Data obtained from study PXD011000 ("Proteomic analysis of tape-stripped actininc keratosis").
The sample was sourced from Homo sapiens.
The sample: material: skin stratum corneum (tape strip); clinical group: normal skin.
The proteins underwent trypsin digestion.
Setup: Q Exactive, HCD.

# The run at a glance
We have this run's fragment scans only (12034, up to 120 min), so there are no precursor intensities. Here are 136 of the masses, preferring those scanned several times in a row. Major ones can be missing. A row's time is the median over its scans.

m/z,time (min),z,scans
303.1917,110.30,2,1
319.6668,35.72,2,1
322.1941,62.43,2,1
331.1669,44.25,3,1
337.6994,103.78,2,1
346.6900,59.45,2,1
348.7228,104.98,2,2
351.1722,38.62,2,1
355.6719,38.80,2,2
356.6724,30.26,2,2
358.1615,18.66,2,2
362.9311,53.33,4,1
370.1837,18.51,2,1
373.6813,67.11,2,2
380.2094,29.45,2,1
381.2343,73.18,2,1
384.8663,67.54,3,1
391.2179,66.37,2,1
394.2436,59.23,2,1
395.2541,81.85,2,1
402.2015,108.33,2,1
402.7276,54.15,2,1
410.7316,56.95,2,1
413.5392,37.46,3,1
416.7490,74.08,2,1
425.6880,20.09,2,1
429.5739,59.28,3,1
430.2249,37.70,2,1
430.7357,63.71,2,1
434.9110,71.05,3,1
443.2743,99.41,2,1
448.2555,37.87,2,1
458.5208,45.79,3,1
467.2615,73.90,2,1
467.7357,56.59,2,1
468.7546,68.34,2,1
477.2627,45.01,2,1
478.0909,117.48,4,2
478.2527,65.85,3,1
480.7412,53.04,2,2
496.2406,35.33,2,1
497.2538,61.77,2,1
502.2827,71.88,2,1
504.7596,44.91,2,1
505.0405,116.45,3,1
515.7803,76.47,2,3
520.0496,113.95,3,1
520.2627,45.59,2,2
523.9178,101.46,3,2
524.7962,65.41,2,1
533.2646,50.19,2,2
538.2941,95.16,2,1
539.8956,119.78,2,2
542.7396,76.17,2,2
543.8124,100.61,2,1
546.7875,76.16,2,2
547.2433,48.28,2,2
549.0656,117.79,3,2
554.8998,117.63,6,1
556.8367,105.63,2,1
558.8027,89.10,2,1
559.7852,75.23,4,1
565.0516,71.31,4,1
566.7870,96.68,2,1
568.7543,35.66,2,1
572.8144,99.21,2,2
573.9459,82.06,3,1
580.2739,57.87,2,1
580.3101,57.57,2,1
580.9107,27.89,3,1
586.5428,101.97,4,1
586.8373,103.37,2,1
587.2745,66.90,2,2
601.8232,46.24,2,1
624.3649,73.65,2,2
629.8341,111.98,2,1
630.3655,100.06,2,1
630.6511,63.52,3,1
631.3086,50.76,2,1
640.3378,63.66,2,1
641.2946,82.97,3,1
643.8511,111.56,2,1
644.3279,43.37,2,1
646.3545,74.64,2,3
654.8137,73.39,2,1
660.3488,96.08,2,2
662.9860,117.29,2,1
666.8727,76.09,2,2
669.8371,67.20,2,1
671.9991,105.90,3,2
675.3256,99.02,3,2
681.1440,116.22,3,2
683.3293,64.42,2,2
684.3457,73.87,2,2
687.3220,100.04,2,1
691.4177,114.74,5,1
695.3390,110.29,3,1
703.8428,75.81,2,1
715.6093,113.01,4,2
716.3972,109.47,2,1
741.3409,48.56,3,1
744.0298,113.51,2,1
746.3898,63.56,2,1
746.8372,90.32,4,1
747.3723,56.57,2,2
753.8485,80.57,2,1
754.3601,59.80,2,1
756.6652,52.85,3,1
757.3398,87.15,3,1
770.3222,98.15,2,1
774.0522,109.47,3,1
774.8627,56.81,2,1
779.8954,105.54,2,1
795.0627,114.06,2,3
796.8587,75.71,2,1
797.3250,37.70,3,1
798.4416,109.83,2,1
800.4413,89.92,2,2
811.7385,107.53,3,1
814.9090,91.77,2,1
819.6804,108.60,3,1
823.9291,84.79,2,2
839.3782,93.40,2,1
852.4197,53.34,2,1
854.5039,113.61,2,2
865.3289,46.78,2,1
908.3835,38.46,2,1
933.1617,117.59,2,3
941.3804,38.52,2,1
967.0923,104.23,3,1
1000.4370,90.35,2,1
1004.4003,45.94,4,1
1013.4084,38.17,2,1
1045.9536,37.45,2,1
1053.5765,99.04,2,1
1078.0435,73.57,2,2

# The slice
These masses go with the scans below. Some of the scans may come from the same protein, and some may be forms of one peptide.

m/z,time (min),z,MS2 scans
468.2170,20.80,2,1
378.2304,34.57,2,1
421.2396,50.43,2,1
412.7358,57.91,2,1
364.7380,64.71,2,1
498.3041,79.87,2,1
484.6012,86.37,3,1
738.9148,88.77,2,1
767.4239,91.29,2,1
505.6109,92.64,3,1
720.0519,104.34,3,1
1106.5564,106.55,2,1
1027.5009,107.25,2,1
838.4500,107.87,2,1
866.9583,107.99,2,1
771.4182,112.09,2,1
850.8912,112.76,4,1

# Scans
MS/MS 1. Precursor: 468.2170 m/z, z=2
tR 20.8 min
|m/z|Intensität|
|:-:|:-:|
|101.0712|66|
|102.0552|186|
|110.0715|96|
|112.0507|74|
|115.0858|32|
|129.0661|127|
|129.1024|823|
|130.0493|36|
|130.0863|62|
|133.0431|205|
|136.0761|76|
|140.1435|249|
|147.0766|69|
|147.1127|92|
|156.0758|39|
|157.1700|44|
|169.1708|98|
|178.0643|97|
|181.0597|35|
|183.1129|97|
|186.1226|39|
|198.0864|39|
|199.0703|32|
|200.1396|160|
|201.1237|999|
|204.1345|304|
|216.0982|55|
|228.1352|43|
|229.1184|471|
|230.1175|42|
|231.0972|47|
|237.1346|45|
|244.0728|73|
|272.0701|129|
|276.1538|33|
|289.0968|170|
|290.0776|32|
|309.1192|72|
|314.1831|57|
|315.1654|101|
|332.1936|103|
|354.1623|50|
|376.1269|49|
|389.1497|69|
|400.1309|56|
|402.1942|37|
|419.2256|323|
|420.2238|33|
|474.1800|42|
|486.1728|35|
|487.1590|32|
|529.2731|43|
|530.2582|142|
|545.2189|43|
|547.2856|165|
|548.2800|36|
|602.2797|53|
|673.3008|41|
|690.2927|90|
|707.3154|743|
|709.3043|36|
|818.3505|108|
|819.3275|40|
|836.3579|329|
Call: VEC[Carbamidomethyl]QSQGK 99%
Identified fragments: 147.1127 y1, 204.1345 y2, 332.1936 y3, 419.2256 y4, 547.2856 y5, 707.3154 y6, 354.1623 y6^2, 836.3579 y7, 229.1184 b2, 389.1497 b3, 129.1024 y1-H2O, 130.0863 y1-NH3, 186.1226 y2-H2O, 314.1831 y3-H2O, 315.1654 y3-NH3, 529.2731 y5-H2O, 530.2582 y5-NH3, 690.2927 y6-NH3, 818.3505 y7-H2O, 819.3275 y7-NH3, 201.1237 a2, 198.0864 QS-H2O internal, 216.0982 QS internal, 289.0968 C[Carbamidomethyl]Q internal, 376.1269 C[Carbamidomethyl]QS internal, 101.0712 imm. Q, 102.0552 imm. E, 133.0431 imm. C(cam)

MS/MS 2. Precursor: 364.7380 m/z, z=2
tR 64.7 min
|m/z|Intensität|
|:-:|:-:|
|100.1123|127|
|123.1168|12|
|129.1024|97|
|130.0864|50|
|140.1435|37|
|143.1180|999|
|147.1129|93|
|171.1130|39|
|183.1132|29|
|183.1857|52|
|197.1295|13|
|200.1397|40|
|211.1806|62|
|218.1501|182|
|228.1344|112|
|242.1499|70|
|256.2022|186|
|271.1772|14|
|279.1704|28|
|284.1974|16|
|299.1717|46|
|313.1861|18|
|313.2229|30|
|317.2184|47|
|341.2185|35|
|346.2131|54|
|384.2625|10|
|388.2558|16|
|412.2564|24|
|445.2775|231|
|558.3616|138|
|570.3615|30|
Call: [Carbamidomethyl]-ILGAVAK 90%
Identified fragments: 147.1129 y1, 218.1501 y2, 317.2184 y3, 388.2558 y4, 445.2775 y5, 558.3616 y6, 171.1130 b1, 284.1974 b2, 341.2185 b3, 412.2564 b4, 129.1024 y1-H2O, 130.0864 y1-NH3, 200.1397 y2-H2O, 143.1180 a1, 256.2022 a2, 313.2229 a3, 384.2625 a4, 228.1344 GAV internal, 242.1499 LGA internal, 299.1717 GAVA internal

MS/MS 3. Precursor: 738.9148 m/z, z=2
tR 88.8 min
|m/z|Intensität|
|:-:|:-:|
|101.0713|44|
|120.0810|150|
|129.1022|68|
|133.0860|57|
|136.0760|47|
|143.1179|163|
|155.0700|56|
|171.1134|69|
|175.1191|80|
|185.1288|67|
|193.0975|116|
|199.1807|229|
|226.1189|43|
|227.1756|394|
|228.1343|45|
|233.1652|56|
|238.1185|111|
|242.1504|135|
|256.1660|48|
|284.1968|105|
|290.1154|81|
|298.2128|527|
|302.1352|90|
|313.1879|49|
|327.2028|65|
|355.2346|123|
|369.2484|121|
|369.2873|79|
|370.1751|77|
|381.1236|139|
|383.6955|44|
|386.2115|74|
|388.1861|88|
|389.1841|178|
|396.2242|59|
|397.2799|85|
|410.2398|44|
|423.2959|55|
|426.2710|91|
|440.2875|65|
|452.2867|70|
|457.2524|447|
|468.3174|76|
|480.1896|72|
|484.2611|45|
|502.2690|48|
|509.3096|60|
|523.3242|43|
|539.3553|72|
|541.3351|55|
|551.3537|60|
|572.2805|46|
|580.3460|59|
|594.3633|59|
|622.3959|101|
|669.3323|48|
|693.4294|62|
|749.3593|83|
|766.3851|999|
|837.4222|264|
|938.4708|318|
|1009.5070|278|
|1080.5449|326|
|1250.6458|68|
Call: LLAVAATAPPDAPNR 99%
Identified fragments: 175.1191 y1, 386.2115 y3, 457.2524 y4, 572.2805 y5, 669.3323 y6, 766.3851 y7, 383.6955 y7^2, 837.4222 y8, 938.4708 y9, 1009.5070 y10, 1080.5449 y11, 1250.6458 y13, 227.1756 b2, 298.2128 b3, 397.2799 b4, 468.3174 b5, 539.3553 b6, 749.3593 y7-NH3, 622.3959 b7-H2O, 693.4294 b8-H2O, 199.1807 a2, 369.2873 a4, 143.1179 AV-CO internal, 171.1134 AV internal, 185.1288 LA internal, 242.1504 AVA internal, 284.1968 LAV internal, 313.1879 AVAA internal, 355.2346 LAVA internal

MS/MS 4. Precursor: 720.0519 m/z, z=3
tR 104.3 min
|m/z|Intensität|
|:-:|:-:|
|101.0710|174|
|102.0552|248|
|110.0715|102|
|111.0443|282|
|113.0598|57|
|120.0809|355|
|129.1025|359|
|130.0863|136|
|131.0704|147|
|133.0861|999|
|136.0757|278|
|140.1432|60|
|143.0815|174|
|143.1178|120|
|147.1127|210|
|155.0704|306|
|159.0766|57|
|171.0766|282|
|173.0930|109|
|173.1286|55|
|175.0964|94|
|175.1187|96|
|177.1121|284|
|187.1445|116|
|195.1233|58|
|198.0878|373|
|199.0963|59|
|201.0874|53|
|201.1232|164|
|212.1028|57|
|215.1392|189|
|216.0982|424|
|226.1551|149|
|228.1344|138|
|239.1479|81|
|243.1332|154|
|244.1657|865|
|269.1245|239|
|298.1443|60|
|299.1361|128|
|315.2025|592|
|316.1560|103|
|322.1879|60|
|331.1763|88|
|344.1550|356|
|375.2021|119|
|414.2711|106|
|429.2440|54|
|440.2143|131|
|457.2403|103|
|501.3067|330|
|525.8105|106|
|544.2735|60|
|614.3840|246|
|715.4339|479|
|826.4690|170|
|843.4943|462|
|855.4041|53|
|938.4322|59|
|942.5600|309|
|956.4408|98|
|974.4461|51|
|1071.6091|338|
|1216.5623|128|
Call: [Carbamidomethyl]-GTAGLSQNSTLEVQTLSVAPK 75%
Identified fragments: 147.1127 y1, 244.1657 y2, 315.2025 y3, 414.2711 y4, 501.3067 y5, 614.3840 y6, 715.4339 y7, 843.4943 y8, 942.5600 y9, 1071.6091 y10, 216.0982 b2, 344.1550 b4, 457.2403 b5, 544.2735 b6, 974.4461 b10, 129.1025 y1-H2O, 130.0863 y1-NH3, 226.1551 y2-H2O, 826.4690 y8-NH3, 198.0878 b2-H2O, 269.1245 b3-H2O, 855.4041 b9-H2O, 956.4408 b10-H2O, 429.2440 a5, 173.0930 TA internal, 173.1286 LS-CO internal, 187.1445 TL-CO internal, 201.1232 LS internal, 215.1392 TL internal, 228.1344 VQ internal, 243.1332 LE internal, 101.0710 imm. Q, 102.0552 imm. E

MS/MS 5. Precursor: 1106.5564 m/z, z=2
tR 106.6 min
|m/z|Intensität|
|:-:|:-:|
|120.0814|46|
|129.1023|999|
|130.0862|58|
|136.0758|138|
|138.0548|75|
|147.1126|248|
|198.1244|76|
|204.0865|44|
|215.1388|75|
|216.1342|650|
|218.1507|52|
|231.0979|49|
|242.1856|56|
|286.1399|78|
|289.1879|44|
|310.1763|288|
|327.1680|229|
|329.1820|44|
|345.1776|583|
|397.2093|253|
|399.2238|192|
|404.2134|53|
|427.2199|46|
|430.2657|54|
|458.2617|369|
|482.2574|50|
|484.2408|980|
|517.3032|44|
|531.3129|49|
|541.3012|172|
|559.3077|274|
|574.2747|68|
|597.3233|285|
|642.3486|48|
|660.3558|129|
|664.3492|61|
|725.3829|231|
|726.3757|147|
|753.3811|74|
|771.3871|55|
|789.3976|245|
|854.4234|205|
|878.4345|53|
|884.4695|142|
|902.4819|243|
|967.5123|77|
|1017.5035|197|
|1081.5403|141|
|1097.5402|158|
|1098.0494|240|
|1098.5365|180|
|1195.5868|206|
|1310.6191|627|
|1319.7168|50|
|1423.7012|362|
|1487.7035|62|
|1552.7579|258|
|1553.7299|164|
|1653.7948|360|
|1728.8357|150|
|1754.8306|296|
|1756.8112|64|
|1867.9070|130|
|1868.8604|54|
Call: SKELTTEIDNNIEQISSYK 99%
Identified fragments: 147.1126 y1, 310.1763 y2, 397.2093 y3, 484.2408 y4, 597.3233 y5, 725.3829 y6, 854.4234 y7, 967.5123 y8, 1081.5403 y9, 1195.5868 y10, 1310.6191 y11, 1423.7012 y12, 1552.7579 y13, 1653.7948 y14, 1754.8306 y15, 1867.9070 y16, 216.1342 b2, 345.1776 b3, 458.2617 b4, 559.3077 b5, 660.3558 b6, 789.3976 b7, 902.4819 b8, 1017.5035 b9, 1487.7035 b13, 129.1023 y1-H2O, 130.0862 y1-NH3, 198.1244 b2-H2O, 327.1680 b3-H2O, 541.3012 b5-H2O, 642.3486 b6-H2O, 771.3871 b7-H2O, 884.4695 b8-H2O, 430.2657 a4, 531.3129 a5, 1097.5402 precursor-H2O^2, 1098.0494 precursor-NH3^2, 215.1388 LT internal, 231.0979 TE internal, 329.1820 QIS internal, 136.0758 imm. Y

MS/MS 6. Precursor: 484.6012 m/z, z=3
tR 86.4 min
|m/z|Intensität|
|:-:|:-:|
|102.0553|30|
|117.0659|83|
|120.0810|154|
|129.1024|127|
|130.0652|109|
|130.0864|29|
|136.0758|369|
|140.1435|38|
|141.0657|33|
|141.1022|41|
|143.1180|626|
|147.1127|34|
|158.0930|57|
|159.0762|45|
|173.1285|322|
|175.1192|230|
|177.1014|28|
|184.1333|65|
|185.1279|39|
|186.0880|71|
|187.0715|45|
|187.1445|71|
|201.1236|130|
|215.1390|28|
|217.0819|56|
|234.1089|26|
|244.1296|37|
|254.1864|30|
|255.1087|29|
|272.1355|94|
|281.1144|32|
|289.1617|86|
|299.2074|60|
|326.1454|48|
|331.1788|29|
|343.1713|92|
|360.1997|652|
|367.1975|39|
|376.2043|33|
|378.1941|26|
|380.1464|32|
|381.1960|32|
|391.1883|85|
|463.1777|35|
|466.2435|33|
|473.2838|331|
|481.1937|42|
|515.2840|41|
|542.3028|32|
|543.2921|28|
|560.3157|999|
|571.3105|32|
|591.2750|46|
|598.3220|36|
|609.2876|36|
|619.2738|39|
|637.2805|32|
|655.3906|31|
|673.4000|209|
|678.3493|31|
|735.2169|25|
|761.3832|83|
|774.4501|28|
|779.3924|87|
Call: [Carbamidomethyl]-IKTDYTLSIANR 65%; alternatively IK[Carbamidomethyl]TDYTLSIANR 5%
Positional isomers that this scan does not fully resolve.
Identified fragments under the best match: 175.1192 y1, 289.1617 y2, 360.1997 y3, 473.2838 y4, 560.3157 y5, 673.4000 y6, 774.4501 y7, 299.2074 b2, 515.2840 b4, 678.3493 b5, 779.3924 b6, 158.0930 y1-NH3, 272.1355 y2-NH3, 343.1713 y3-NH3, 542.3028 y5-H2O, 543.2921 y5-NH3, 655.3906 y6-H2O, 141.1022 b2-H2O^2, 761.3832 b6-H2O, 381.1960 b6-H2O^2, 143.1180 a1, 173.1285 LS-CO internal, 185.1279 IA internal, 186.0880 AN internal, 187.1445 TL-CO internal, 201.1236 LS internal, 215.1390 TL internal, 217.0819 TD internal, 380.1464 TDY internal, 481.1937 TDYT internal, 136.0758 imm. Y

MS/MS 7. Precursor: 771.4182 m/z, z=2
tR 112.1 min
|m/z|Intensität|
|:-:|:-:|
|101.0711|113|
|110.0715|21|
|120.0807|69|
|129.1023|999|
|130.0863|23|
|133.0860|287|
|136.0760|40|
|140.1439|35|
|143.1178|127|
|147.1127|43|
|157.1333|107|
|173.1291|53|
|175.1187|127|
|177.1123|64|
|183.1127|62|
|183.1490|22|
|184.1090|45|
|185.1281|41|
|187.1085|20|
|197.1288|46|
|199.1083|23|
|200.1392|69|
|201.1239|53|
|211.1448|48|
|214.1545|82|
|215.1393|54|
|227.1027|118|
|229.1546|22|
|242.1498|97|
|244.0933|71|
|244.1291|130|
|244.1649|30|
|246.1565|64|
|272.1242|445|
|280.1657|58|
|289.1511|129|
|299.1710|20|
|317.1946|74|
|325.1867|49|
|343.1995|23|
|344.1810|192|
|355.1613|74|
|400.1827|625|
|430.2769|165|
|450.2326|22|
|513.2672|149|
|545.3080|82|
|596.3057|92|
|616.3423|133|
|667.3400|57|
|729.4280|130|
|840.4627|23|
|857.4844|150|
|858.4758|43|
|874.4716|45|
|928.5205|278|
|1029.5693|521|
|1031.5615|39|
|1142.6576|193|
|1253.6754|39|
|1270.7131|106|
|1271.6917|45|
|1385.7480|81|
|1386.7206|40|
Call: [Carbamidomethyl]-VDQLTAQLADLAAR 90%
Identified fragments: 175.1187 y1, 246.1565 y2, 317.1946 y3, 430.2769 y4, 545.3080 y5, 616.3423 y6, 729.4280 y7, 857.4844 y8, 928.5205 y9, 1029.5693 y10, 1142.6576 y11, 1270.7131 y12, 1385.7480 y13, 272.1242 b2, 400.1827 b3, 513.2672 b4, 840.4627 y8-NH3, 1253.6754 y12-NH3, 596.3057 b5-H2O, 667.3400 b6-H2O, 129.1023 a1, 244.1291 a2, 157.1333 LA-CO internal, 185.1281 LA internal, 197.1288 LT-H2O internal, 214.1545 QL-CO internal, 215.1393 LT internal, 242.1498 QL internal, 244.0933 DQ internal, 325.1867 QLT-H2O internal, 343.1995 QLT internal, 101.0711 imm. Q

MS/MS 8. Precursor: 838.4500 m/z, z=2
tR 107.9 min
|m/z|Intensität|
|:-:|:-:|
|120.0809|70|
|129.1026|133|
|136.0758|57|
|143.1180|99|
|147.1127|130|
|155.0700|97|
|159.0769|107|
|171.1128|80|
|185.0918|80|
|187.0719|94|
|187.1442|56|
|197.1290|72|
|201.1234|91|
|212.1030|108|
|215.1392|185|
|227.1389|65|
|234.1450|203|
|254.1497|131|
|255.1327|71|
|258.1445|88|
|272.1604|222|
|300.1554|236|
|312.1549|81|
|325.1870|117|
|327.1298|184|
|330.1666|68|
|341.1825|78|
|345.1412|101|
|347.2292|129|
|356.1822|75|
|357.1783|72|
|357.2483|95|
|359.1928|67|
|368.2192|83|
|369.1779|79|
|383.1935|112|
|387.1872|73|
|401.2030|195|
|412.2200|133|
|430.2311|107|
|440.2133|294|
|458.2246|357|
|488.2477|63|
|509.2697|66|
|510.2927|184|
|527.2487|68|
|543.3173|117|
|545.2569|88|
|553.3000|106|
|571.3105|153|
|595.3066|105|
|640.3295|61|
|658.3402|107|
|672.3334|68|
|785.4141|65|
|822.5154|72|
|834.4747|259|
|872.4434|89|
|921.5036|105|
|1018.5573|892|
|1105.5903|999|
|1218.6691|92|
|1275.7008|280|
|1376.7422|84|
Call: ADLTGISPSPNLYLSK 99%
Identified fragments: 147.1127 y1, 234.1450 y2, 347.2292 y3, 510.2927 y4, 834.4747 y7, 921.5036 y8, 1018.5573 y9, 1105.5903 y10, 553.3000 y10^2, 1218.6691 y11, 1275.7008 y12, 1376.7422 y13, 187.0719 b2, 300.1554 b3, 401.2030 b4, 458.2246 b5, 571.3105 b6, 658.3402 b7, 129.1026 y1-H2O, 383.1935 b4-H2O, 440.2133 b5-H2O, 640.3295 b7-H2O, 159.0769 a2, 272.1604 a3, 430.2311 a5, 543.3173 a6, 143.1180 GI-CO internal, 171.1128 GI internal, 185.0918 SP internal, 187.1442 LT-CO internal, 197.1290 LT-H2O internal, 201.1234 IS internal, 212.1030 PN internal, 215.1392 LT internal, 258.1445 GIS internal, 312.1549 DLT-H2O internal, 325.1870 PNL internal, 330.1666 DLT internal, 359.1928 TGIS internal, 369.1779 SPSP internal, 387.1872 DLTG internal, 412.2200 SPNL internal, 488.2477 PNLY internal, 509.2697 PSPNL internal, 672.3334 PSPNLY internal, 136.0758 imm. Y

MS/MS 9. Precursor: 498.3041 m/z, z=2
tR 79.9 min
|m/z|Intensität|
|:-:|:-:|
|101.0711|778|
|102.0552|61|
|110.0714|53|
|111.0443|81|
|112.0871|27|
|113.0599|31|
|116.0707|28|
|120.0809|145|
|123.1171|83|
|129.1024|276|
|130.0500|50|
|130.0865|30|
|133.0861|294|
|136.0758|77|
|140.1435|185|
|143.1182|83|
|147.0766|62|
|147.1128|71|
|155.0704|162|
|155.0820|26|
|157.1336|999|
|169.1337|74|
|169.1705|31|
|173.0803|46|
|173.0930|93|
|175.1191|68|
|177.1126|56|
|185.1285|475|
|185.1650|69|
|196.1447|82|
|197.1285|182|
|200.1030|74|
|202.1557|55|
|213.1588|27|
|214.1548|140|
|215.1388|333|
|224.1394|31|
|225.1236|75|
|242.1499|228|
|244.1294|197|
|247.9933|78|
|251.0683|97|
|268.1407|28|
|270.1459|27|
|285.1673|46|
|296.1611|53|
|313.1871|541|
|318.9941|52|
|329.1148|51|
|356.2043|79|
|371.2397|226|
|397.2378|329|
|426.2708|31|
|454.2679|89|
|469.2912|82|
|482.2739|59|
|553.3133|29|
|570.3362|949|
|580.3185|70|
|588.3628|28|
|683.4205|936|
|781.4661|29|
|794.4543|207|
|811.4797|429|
Call: ALQLAQRPV 99%
Identified fragments: 215.1388 y2, 371.2397 y3, 570.3362 y5, 683.4205 y6, 811.4797 y7, 185.1285 b2, 313.1871 b3, 426.2708 b4, 781.4661 b7, 197.1285 y2-H2O, 482.2739 y4-NH3, 553.3133 y5-NH3, 794.4543 y7-NH3, 454.2679 y8-NH3^2, 296.1611 b3-NH3, 157.1336 a2, 200.1030 AQ internal, 214.1548 LQ-CO internal, 242.1499 LQ internal, 285.1673 QR internal, 356.2043 AQR internal, 469.2912 LAQR internal, 101.0711 imm. Q, 112.0871 imm. R-NH3

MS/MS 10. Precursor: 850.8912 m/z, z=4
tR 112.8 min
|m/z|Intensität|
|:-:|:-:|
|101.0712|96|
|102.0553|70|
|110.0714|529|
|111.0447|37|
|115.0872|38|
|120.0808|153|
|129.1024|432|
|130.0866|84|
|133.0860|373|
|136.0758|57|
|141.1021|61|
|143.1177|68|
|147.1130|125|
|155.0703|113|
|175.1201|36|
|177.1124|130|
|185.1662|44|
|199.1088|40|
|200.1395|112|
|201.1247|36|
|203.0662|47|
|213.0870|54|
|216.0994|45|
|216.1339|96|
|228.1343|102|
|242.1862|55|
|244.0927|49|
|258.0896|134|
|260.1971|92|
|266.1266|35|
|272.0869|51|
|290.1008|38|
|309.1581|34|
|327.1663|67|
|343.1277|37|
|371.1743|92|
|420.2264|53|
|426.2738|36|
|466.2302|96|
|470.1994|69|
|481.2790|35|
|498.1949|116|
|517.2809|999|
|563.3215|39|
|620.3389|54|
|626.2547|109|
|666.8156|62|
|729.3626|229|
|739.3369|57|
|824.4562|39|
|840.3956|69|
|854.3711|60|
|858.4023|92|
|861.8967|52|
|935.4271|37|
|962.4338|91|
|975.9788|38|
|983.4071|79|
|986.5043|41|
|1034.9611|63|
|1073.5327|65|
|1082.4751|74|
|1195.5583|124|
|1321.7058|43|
Call: SDSAHQIDEVLHFNEFSQNESKEPDPC[Carbamidomethyl]LK 99%
Identified fragments: 147.1130 y1, 260.1971 y2, 420.2264 y3, 517.2809 y4, 729.3626 y6, 858.4023 y7, 986.5043 y8, 1073.5327 y9, 1034.9611 y17^2, 203.0662 b2, 290.1008 b3, 498.1949 b5, 626.2547 b6, 739.3369 b7, 854.3711 b8, 983.4071 b9, 1082.4751 b10, 1195.5583 b11, 666.8156 b12^2, 861.8967 b15^2, 935.4271 b16^2, 129.1024 y1-H2O, 130.0866 y1-NH3, 242.1862 y2-H2O, 840.3956 y7-H2O, 272.0869 b3-H2O, 343.1277 b4-H2O, 470.1994 a5, 213.0870 PD internal, 216.0994 SQ internal, 216.1339 SK internal, 244.0927 NE internal, 258.0896 PC[Carbamidomethyl] internal, 266.1266 HQ internal, 371.1743 PC[Carbamidomethyl]L internal, 101.0712 imm. Q, 102.0553 imm. E, 110.0714 imm. H, 120.0808 imm. F

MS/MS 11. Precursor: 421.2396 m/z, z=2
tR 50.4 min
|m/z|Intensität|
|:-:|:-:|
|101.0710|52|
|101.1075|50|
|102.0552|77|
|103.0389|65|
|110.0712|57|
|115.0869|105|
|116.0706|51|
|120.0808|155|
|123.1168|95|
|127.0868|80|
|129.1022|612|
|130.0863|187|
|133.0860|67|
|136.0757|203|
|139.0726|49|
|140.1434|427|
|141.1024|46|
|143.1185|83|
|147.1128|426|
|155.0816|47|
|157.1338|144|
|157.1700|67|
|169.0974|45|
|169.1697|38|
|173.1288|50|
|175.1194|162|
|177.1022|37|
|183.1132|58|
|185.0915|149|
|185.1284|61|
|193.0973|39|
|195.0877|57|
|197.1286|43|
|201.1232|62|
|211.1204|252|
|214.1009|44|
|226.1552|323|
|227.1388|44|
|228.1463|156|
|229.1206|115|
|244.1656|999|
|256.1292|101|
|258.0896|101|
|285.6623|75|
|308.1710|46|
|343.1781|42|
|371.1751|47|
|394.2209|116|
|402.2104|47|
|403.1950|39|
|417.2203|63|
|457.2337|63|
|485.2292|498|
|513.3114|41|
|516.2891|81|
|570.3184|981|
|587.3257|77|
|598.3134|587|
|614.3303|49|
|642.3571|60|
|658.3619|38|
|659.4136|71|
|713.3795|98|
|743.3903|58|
Call: ARPC[Carbamidomethyl]IPK 95%
Identified fragments: 147.1128 y1, 244.1656 y2, 614.3303 y5, 228.1463 b2, 485.2292 b4, 598.3134 b5, 129.1022 y1-H2O, 130.0863 y1-NH3, 226.1552 y2-H2O, 227.1388 y2-NH3, 211.1204 b2-NH3, 308.1710 b3-NH3, 457.2337 a4, 570.3184 a5, 371.1751 PC[Carbamidomethyl]I internal, 101.1075 imm. K

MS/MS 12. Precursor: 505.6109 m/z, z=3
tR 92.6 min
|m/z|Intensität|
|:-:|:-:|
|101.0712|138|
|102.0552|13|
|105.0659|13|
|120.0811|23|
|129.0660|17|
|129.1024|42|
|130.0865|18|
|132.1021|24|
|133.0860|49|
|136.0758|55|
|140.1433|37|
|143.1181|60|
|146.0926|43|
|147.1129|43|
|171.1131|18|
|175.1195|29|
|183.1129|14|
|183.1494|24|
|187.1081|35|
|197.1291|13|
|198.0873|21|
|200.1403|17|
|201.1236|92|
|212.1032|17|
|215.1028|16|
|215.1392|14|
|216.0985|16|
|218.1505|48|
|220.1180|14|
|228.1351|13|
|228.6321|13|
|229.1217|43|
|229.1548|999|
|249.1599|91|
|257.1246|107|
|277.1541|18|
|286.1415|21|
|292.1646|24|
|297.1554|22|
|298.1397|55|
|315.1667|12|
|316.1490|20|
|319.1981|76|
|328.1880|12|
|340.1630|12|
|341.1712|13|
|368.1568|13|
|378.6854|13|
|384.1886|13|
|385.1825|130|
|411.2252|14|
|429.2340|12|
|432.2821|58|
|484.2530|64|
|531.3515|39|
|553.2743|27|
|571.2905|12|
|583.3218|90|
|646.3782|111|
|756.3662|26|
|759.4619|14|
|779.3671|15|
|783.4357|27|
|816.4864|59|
Call: [Carbamidomethyl]-AQQVSQGLDVLTAK 90%
Identified fragments: 147.1129 y1, 218.1505 y2, 319.1981 y3, 432.2821 y4, 531.3515 y5, 646.3782 y6, 759.4619 y7, 816.4864 y8, 129.0660 b1, 257.1246 b2, 385.1825 b3, 484.2530 b4, 571.2905 b5, 756.3662 b7, 129.1024 y1-H2O, 130.0865 y1-NH3, 200.1403 y2-H2O, 201.1236 y2-NH3, 368.1568 b3-NH3, 553.2743 b5-H2O, 101.0712 a1, 286.1415 GLD internal, 297.1554 QVS-H2O internal, 315.1667 QVS internal, 328.1880 LDV internal, 429.2340 DVLT internal

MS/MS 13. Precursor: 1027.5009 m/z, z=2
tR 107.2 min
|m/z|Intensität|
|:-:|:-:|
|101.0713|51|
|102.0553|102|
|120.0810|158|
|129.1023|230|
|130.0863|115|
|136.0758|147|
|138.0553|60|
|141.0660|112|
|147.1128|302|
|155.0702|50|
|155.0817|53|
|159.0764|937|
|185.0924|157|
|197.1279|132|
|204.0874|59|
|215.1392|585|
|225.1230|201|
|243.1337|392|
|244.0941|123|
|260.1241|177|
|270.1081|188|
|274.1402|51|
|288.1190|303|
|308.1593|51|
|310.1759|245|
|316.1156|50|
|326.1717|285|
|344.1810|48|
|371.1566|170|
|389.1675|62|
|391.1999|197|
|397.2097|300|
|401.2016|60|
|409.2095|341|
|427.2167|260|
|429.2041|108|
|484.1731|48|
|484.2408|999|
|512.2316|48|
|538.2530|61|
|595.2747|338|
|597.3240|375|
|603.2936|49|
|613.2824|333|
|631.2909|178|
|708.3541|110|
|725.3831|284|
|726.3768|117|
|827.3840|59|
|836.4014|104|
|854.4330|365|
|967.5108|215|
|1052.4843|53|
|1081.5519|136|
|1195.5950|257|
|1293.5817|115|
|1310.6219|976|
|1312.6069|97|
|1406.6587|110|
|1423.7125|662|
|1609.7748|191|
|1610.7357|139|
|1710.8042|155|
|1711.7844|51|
Relative to scan 5, this peptide measures about 158.11 Da lighter. Shared peaks include that scan's y5, y6, y7, y8, y9, y10, y11 and y12. Shifted by that mass: that scan's b7 to 631.2909 (b5 here).
Call: ELTTE[Carbamidomethyl]IDNNIEQISSYK 90%
Identified fragments: 147.1128 y1, 310.1759 y2, 397.2097 y3, 484.2408 y4, 597.3240 y5, 725.3831 y6, 854.4330 y7, 967.5108 y8, 1081.5519 y9, 1195.5950 y10, 1310.6219 y11, 1423.7125 y12, 1609.7748 y13, 1710.8042 y14, 243.1337 b2, 344.1810 b3, 631.2909 b5, 129.1023 y1-H2O, 130.0863 y1-NH3, 708.3541 y6-NH3, 225.1230 b2-H2O, 326.1717 b3-H2O, 427.2167 b4-H2O, 613.2824 b5-H2O, 102.0553 a1, 215.1392 a2, 260.1241 TE[Carbamidomethyl]-CO internal, 270.1081 TE[Carbamidomethyl]-H2O internal, 288.1190 TE[Carbamidomethyl] internal, 371.1566 TTE[Carbamidomethyl]-H2O internal, 389.1675 TTE[Carbamidomethyl] internal, 401.2016 TE[Carbamidomethyl]I internal, 101.0713 imm. Q, 136.0758 imm. Y

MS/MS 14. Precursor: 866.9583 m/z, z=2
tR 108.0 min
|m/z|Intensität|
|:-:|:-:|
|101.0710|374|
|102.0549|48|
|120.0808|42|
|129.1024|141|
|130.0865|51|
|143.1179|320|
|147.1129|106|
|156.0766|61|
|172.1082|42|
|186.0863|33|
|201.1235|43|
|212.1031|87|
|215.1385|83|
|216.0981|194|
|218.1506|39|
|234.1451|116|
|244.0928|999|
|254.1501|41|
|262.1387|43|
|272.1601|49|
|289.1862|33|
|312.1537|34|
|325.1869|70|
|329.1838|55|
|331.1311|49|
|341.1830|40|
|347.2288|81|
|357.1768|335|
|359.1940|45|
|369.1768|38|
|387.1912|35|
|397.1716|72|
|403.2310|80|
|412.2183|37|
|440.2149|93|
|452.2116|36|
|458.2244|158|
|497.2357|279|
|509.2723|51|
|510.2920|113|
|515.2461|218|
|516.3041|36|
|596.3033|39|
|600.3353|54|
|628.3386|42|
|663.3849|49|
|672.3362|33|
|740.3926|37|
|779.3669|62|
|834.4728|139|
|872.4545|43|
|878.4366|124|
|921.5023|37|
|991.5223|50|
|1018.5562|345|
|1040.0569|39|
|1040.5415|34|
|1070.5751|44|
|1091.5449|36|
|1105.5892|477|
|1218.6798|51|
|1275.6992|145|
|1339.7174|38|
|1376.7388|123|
Compared with scan 8, this peptide measures about 57.02 Da heavier. Recurring here: scan 8's y4, y7, y8, y9, y10, y11, y12 and y13. Shifted by that mass: that scan's b2 to 244.0928, b3 to 357.1768, b4 to 458.2244, b5 to 515.2461.
Call: [Carbamidomethyl]-ADLTGISPSPNLYLSK 75%
Identified fragments: 147.1129 y1, 234.1451 y2, 347.2288 y3, 510.2920 y4, 834.4728 y7, 921.5023 y8, 1018.5562 y9, 1105.5892 y10, 1218.6798 y11, 1275.6992 y12, 1376.7388 y13, 244.0928 b2, 357.1768 b3, 458.2244 b4, 515.2461 b5, 129.1024 y1-H2O, 130.0865 y1-NH3, 440.2149 b4-H2O, 497.2357 b5-H2O, 101.0710 a1, 216.0981 a2, 329.1838 a3, 201.1235 IS internal, 212.1031 PN internal, 215.1385 LT internal, 254.1501 LTG-H2O internal, 272.1601 LTG internal, 325.1869 PNL internal, 359.1940 TGIS internal, 369.1768 SPSP internal, 412.2183 SPNL internal, 509.2723 PSPNL internal, 672.3362 PSPNLY internal

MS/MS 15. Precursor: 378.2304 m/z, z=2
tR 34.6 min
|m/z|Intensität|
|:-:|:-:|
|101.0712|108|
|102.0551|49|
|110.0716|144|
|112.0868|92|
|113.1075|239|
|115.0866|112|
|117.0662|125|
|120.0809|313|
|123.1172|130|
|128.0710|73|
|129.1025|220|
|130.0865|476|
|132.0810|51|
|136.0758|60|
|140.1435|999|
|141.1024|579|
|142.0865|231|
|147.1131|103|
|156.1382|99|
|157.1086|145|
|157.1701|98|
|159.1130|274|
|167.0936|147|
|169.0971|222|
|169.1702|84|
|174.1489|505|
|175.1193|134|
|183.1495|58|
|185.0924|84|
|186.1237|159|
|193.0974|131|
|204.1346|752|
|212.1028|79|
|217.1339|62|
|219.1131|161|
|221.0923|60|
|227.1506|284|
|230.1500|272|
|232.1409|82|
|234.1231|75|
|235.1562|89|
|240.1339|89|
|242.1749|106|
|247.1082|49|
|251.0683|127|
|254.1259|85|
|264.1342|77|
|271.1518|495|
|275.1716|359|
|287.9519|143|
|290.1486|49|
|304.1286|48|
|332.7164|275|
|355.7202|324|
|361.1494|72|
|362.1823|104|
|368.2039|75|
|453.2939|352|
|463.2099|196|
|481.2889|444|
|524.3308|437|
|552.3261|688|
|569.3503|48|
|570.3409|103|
Call: [Carbamidomethyl]-GRPIAGK 50%
Identified fragments: 147.1131 y1, 204.1346 y2, 275.1716 y3, 271.1518 b2, 368.2039 b3, 481.2889 b4, 552.3261 b5, 129.1025 y1-H2O, 130.0865 y1-NH3, 186.1237 y2-H2O, 254.1259 b2-NH3, 232.1409 b4-H2O^2, 453.2939 a4, 524.3308 a5, 112.0868 imm. R-NH3

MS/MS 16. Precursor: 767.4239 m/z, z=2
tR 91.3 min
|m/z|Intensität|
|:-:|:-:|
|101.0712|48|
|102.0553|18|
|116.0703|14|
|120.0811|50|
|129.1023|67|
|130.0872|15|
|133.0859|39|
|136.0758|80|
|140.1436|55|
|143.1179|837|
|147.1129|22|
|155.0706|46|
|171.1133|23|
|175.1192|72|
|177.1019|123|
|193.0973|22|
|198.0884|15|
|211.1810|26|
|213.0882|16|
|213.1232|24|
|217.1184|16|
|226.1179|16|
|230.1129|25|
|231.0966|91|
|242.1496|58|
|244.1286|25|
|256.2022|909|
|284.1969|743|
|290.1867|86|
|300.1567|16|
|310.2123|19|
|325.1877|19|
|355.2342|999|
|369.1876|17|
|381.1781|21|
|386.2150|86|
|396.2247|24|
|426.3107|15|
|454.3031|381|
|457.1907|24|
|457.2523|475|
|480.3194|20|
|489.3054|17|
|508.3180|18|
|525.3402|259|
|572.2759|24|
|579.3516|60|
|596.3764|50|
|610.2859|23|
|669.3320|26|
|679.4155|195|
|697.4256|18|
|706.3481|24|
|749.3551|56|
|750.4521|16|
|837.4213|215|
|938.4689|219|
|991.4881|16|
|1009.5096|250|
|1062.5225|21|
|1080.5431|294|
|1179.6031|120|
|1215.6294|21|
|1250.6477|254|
Relative to scan 3, this peptide measures about 57.02 Da heavier. The peaks in common include scan 3's y4, y5, y6, y8, y9, y10, y11 and y13. Shifted by that mass: that scan's b2 to 284.1969, b3 to 355.2342, b4 to 454.3031, b5 to 525.3402, b6 to 596.3764.
Call: [Carbamidomethyl]-LLAVAATAPPDAPNR 90%
Identified fragments: 175.1192 y1, 386.2150 y3, 457.2523 y4, 572.2759 y5, 669.3320 y6, 837.4213 y8, 938.4689 y9, 1009.5096 y10, 1080.5431 y11, 1179.6031 y12, 1250.6477 y13, 171.1133 b1, 284.1969 b2, 355.2342 b3, 454.3031 b4, 525.3402 b5, 596.3764 b6, 697.4256 b7, 369.1876 y3-NH3, 749.3551 y7-NH3, 991.4881 y10-H2O, 679.4155 b7-H2O, 750.4521 b8-H2O, 143.1179 a1, 256.2022 a2, 426.3107 a4, 213.0882 PD internal, 226.1179 AAT-H2O internal, 242.1496 AVA internal, 244.1286 AAT internal, 381.1781 APPD internal

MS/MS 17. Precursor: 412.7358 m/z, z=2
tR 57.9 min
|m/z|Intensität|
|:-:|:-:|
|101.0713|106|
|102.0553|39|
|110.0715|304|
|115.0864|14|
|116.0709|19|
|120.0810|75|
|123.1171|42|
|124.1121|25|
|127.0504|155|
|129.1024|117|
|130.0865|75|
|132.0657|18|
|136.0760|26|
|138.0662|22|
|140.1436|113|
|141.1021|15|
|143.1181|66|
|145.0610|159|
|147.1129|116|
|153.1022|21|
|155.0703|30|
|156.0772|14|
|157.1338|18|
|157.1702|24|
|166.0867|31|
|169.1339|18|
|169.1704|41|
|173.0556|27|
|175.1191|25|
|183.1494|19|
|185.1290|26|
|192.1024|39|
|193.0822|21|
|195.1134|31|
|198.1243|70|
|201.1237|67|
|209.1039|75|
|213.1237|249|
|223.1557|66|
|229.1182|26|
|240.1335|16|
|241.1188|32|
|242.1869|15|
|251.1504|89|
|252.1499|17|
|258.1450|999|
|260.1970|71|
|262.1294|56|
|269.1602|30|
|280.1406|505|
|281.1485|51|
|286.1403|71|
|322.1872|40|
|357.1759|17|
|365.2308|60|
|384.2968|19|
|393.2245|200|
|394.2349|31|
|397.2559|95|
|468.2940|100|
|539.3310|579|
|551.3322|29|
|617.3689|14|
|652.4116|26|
Call: [Carbamidomethyl]-DIAAHIK 80%; alternatively D[Carbamidomethyl]IAAHIK 10%
Positional isomers that this scan does not fully resolve.
Identified fragments under the best match: 147.1129 y1, 260.1970 y2, 397.2559 y3, 468.2940 y4, 539.3310 y5, 652.4116 y6, 173.0556 b1, 286.1403 b2, 357.1759 b3, 129.1024 y1-H2O, 130.0865 y1-NH3, 242.1869 y2-H2O, 145.0610 a1, 258.1450 a2, 157.1338 IA-CO internal, 185.1290 IA internal, 209.1039 AH internal, 223.1557 HI-CO internal, 251.1504 HI internal, 280.1406 AAH internal, 322.1872 AHI internal, 393.2245 IAAH internal, 110.0715 imm. H

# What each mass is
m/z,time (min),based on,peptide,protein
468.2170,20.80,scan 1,VEC[Carbamidomethyl]QSQGK,SERPINB12
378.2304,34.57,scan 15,[Carbamidomethyl]-GRPIAGK (uncertain),"CCS, if the peptide is right"
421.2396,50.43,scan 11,ARPC[Carbamidomethyl]IPK,GBA1
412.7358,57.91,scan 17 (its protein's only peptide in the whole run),[Carbamidomethyl]-DIAAHIK (site uncertain),DYNLL1 (rests on one peptide)
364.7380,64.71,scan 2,[Carbamidomethyl]-ILGAVAK,VCL (or a close relative)
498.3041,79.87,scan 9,ALQLAQRPV,GBA1
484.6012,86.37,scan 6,[Carbamidomethyl]-IKTDYTLSIANR (uncertain),"SERPINB12, if the peptide is right"
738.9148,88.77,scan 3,LLAVAATAPPDAPNR,VCL
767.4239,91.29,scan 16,[Carbamidomethyl]-LLAVAATAPPDAPNR,VCL
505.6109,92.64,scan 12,[Carbamidomethyl]-AQQVSQGLDVLTAK,VCL
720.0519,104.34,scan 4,[Carbamidomethyl]-GTAGLSQNSTLEVQTLSVAPK (uncertain),"GSDMA, if the peptide is right"
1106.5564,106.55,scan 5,SKELTTEIDNNIEQISSYK,KRT10 (or a close relative)
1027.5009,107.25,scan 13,ELTTE[Carbamidomethyl]IDNNIEQISSYK,KRT10 (or a close relative)
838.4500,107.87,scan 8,ADLTGISPSPNLYLSK,SERPINB12
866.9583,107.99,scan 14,[Carbamidomethyl]-ADLTGISPSPNLYLSK (uncertain),"SERPINB12, if the peptide is right"
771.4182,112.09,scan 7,[Carbamidomethyl]-VDQLTAQLADLAAR,VCL
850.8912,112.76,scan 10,SDSAHQIDEVLHFNEFSQNESKEPDPC[Carbamidomethyl]LK,SERPINB12

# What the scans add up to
- Scans 1, 8 and 10: 3 peptides of Serpin B12 (SERPINB12, Q96P63). These scans cover residues 48-76, 162-169 and 328-343 of its 405 residues. Scans 6 and 14 may belong here too.
- Scans 2, 3, 7, 12 and 16: 4 peptides of Vinculin (VCL, P18206). These scans cover residues 353-366, 548-561, 608-622 and 824-830 of its 1134 residues. 1 of the peptides could also come from a close relative.
- Scans 5 and 13: 2 peptides of Keratin, type I cytoskeletal 10 (KRT10, P13645). These scans cover residues 344-362 of its 584 residues.
- Scans 9 and 11: 2 peptides of Lysosomal acid glucosylceramidase (GBA1, P04062). These scans cover residues 40-46 and 203-211 of its 536 residues.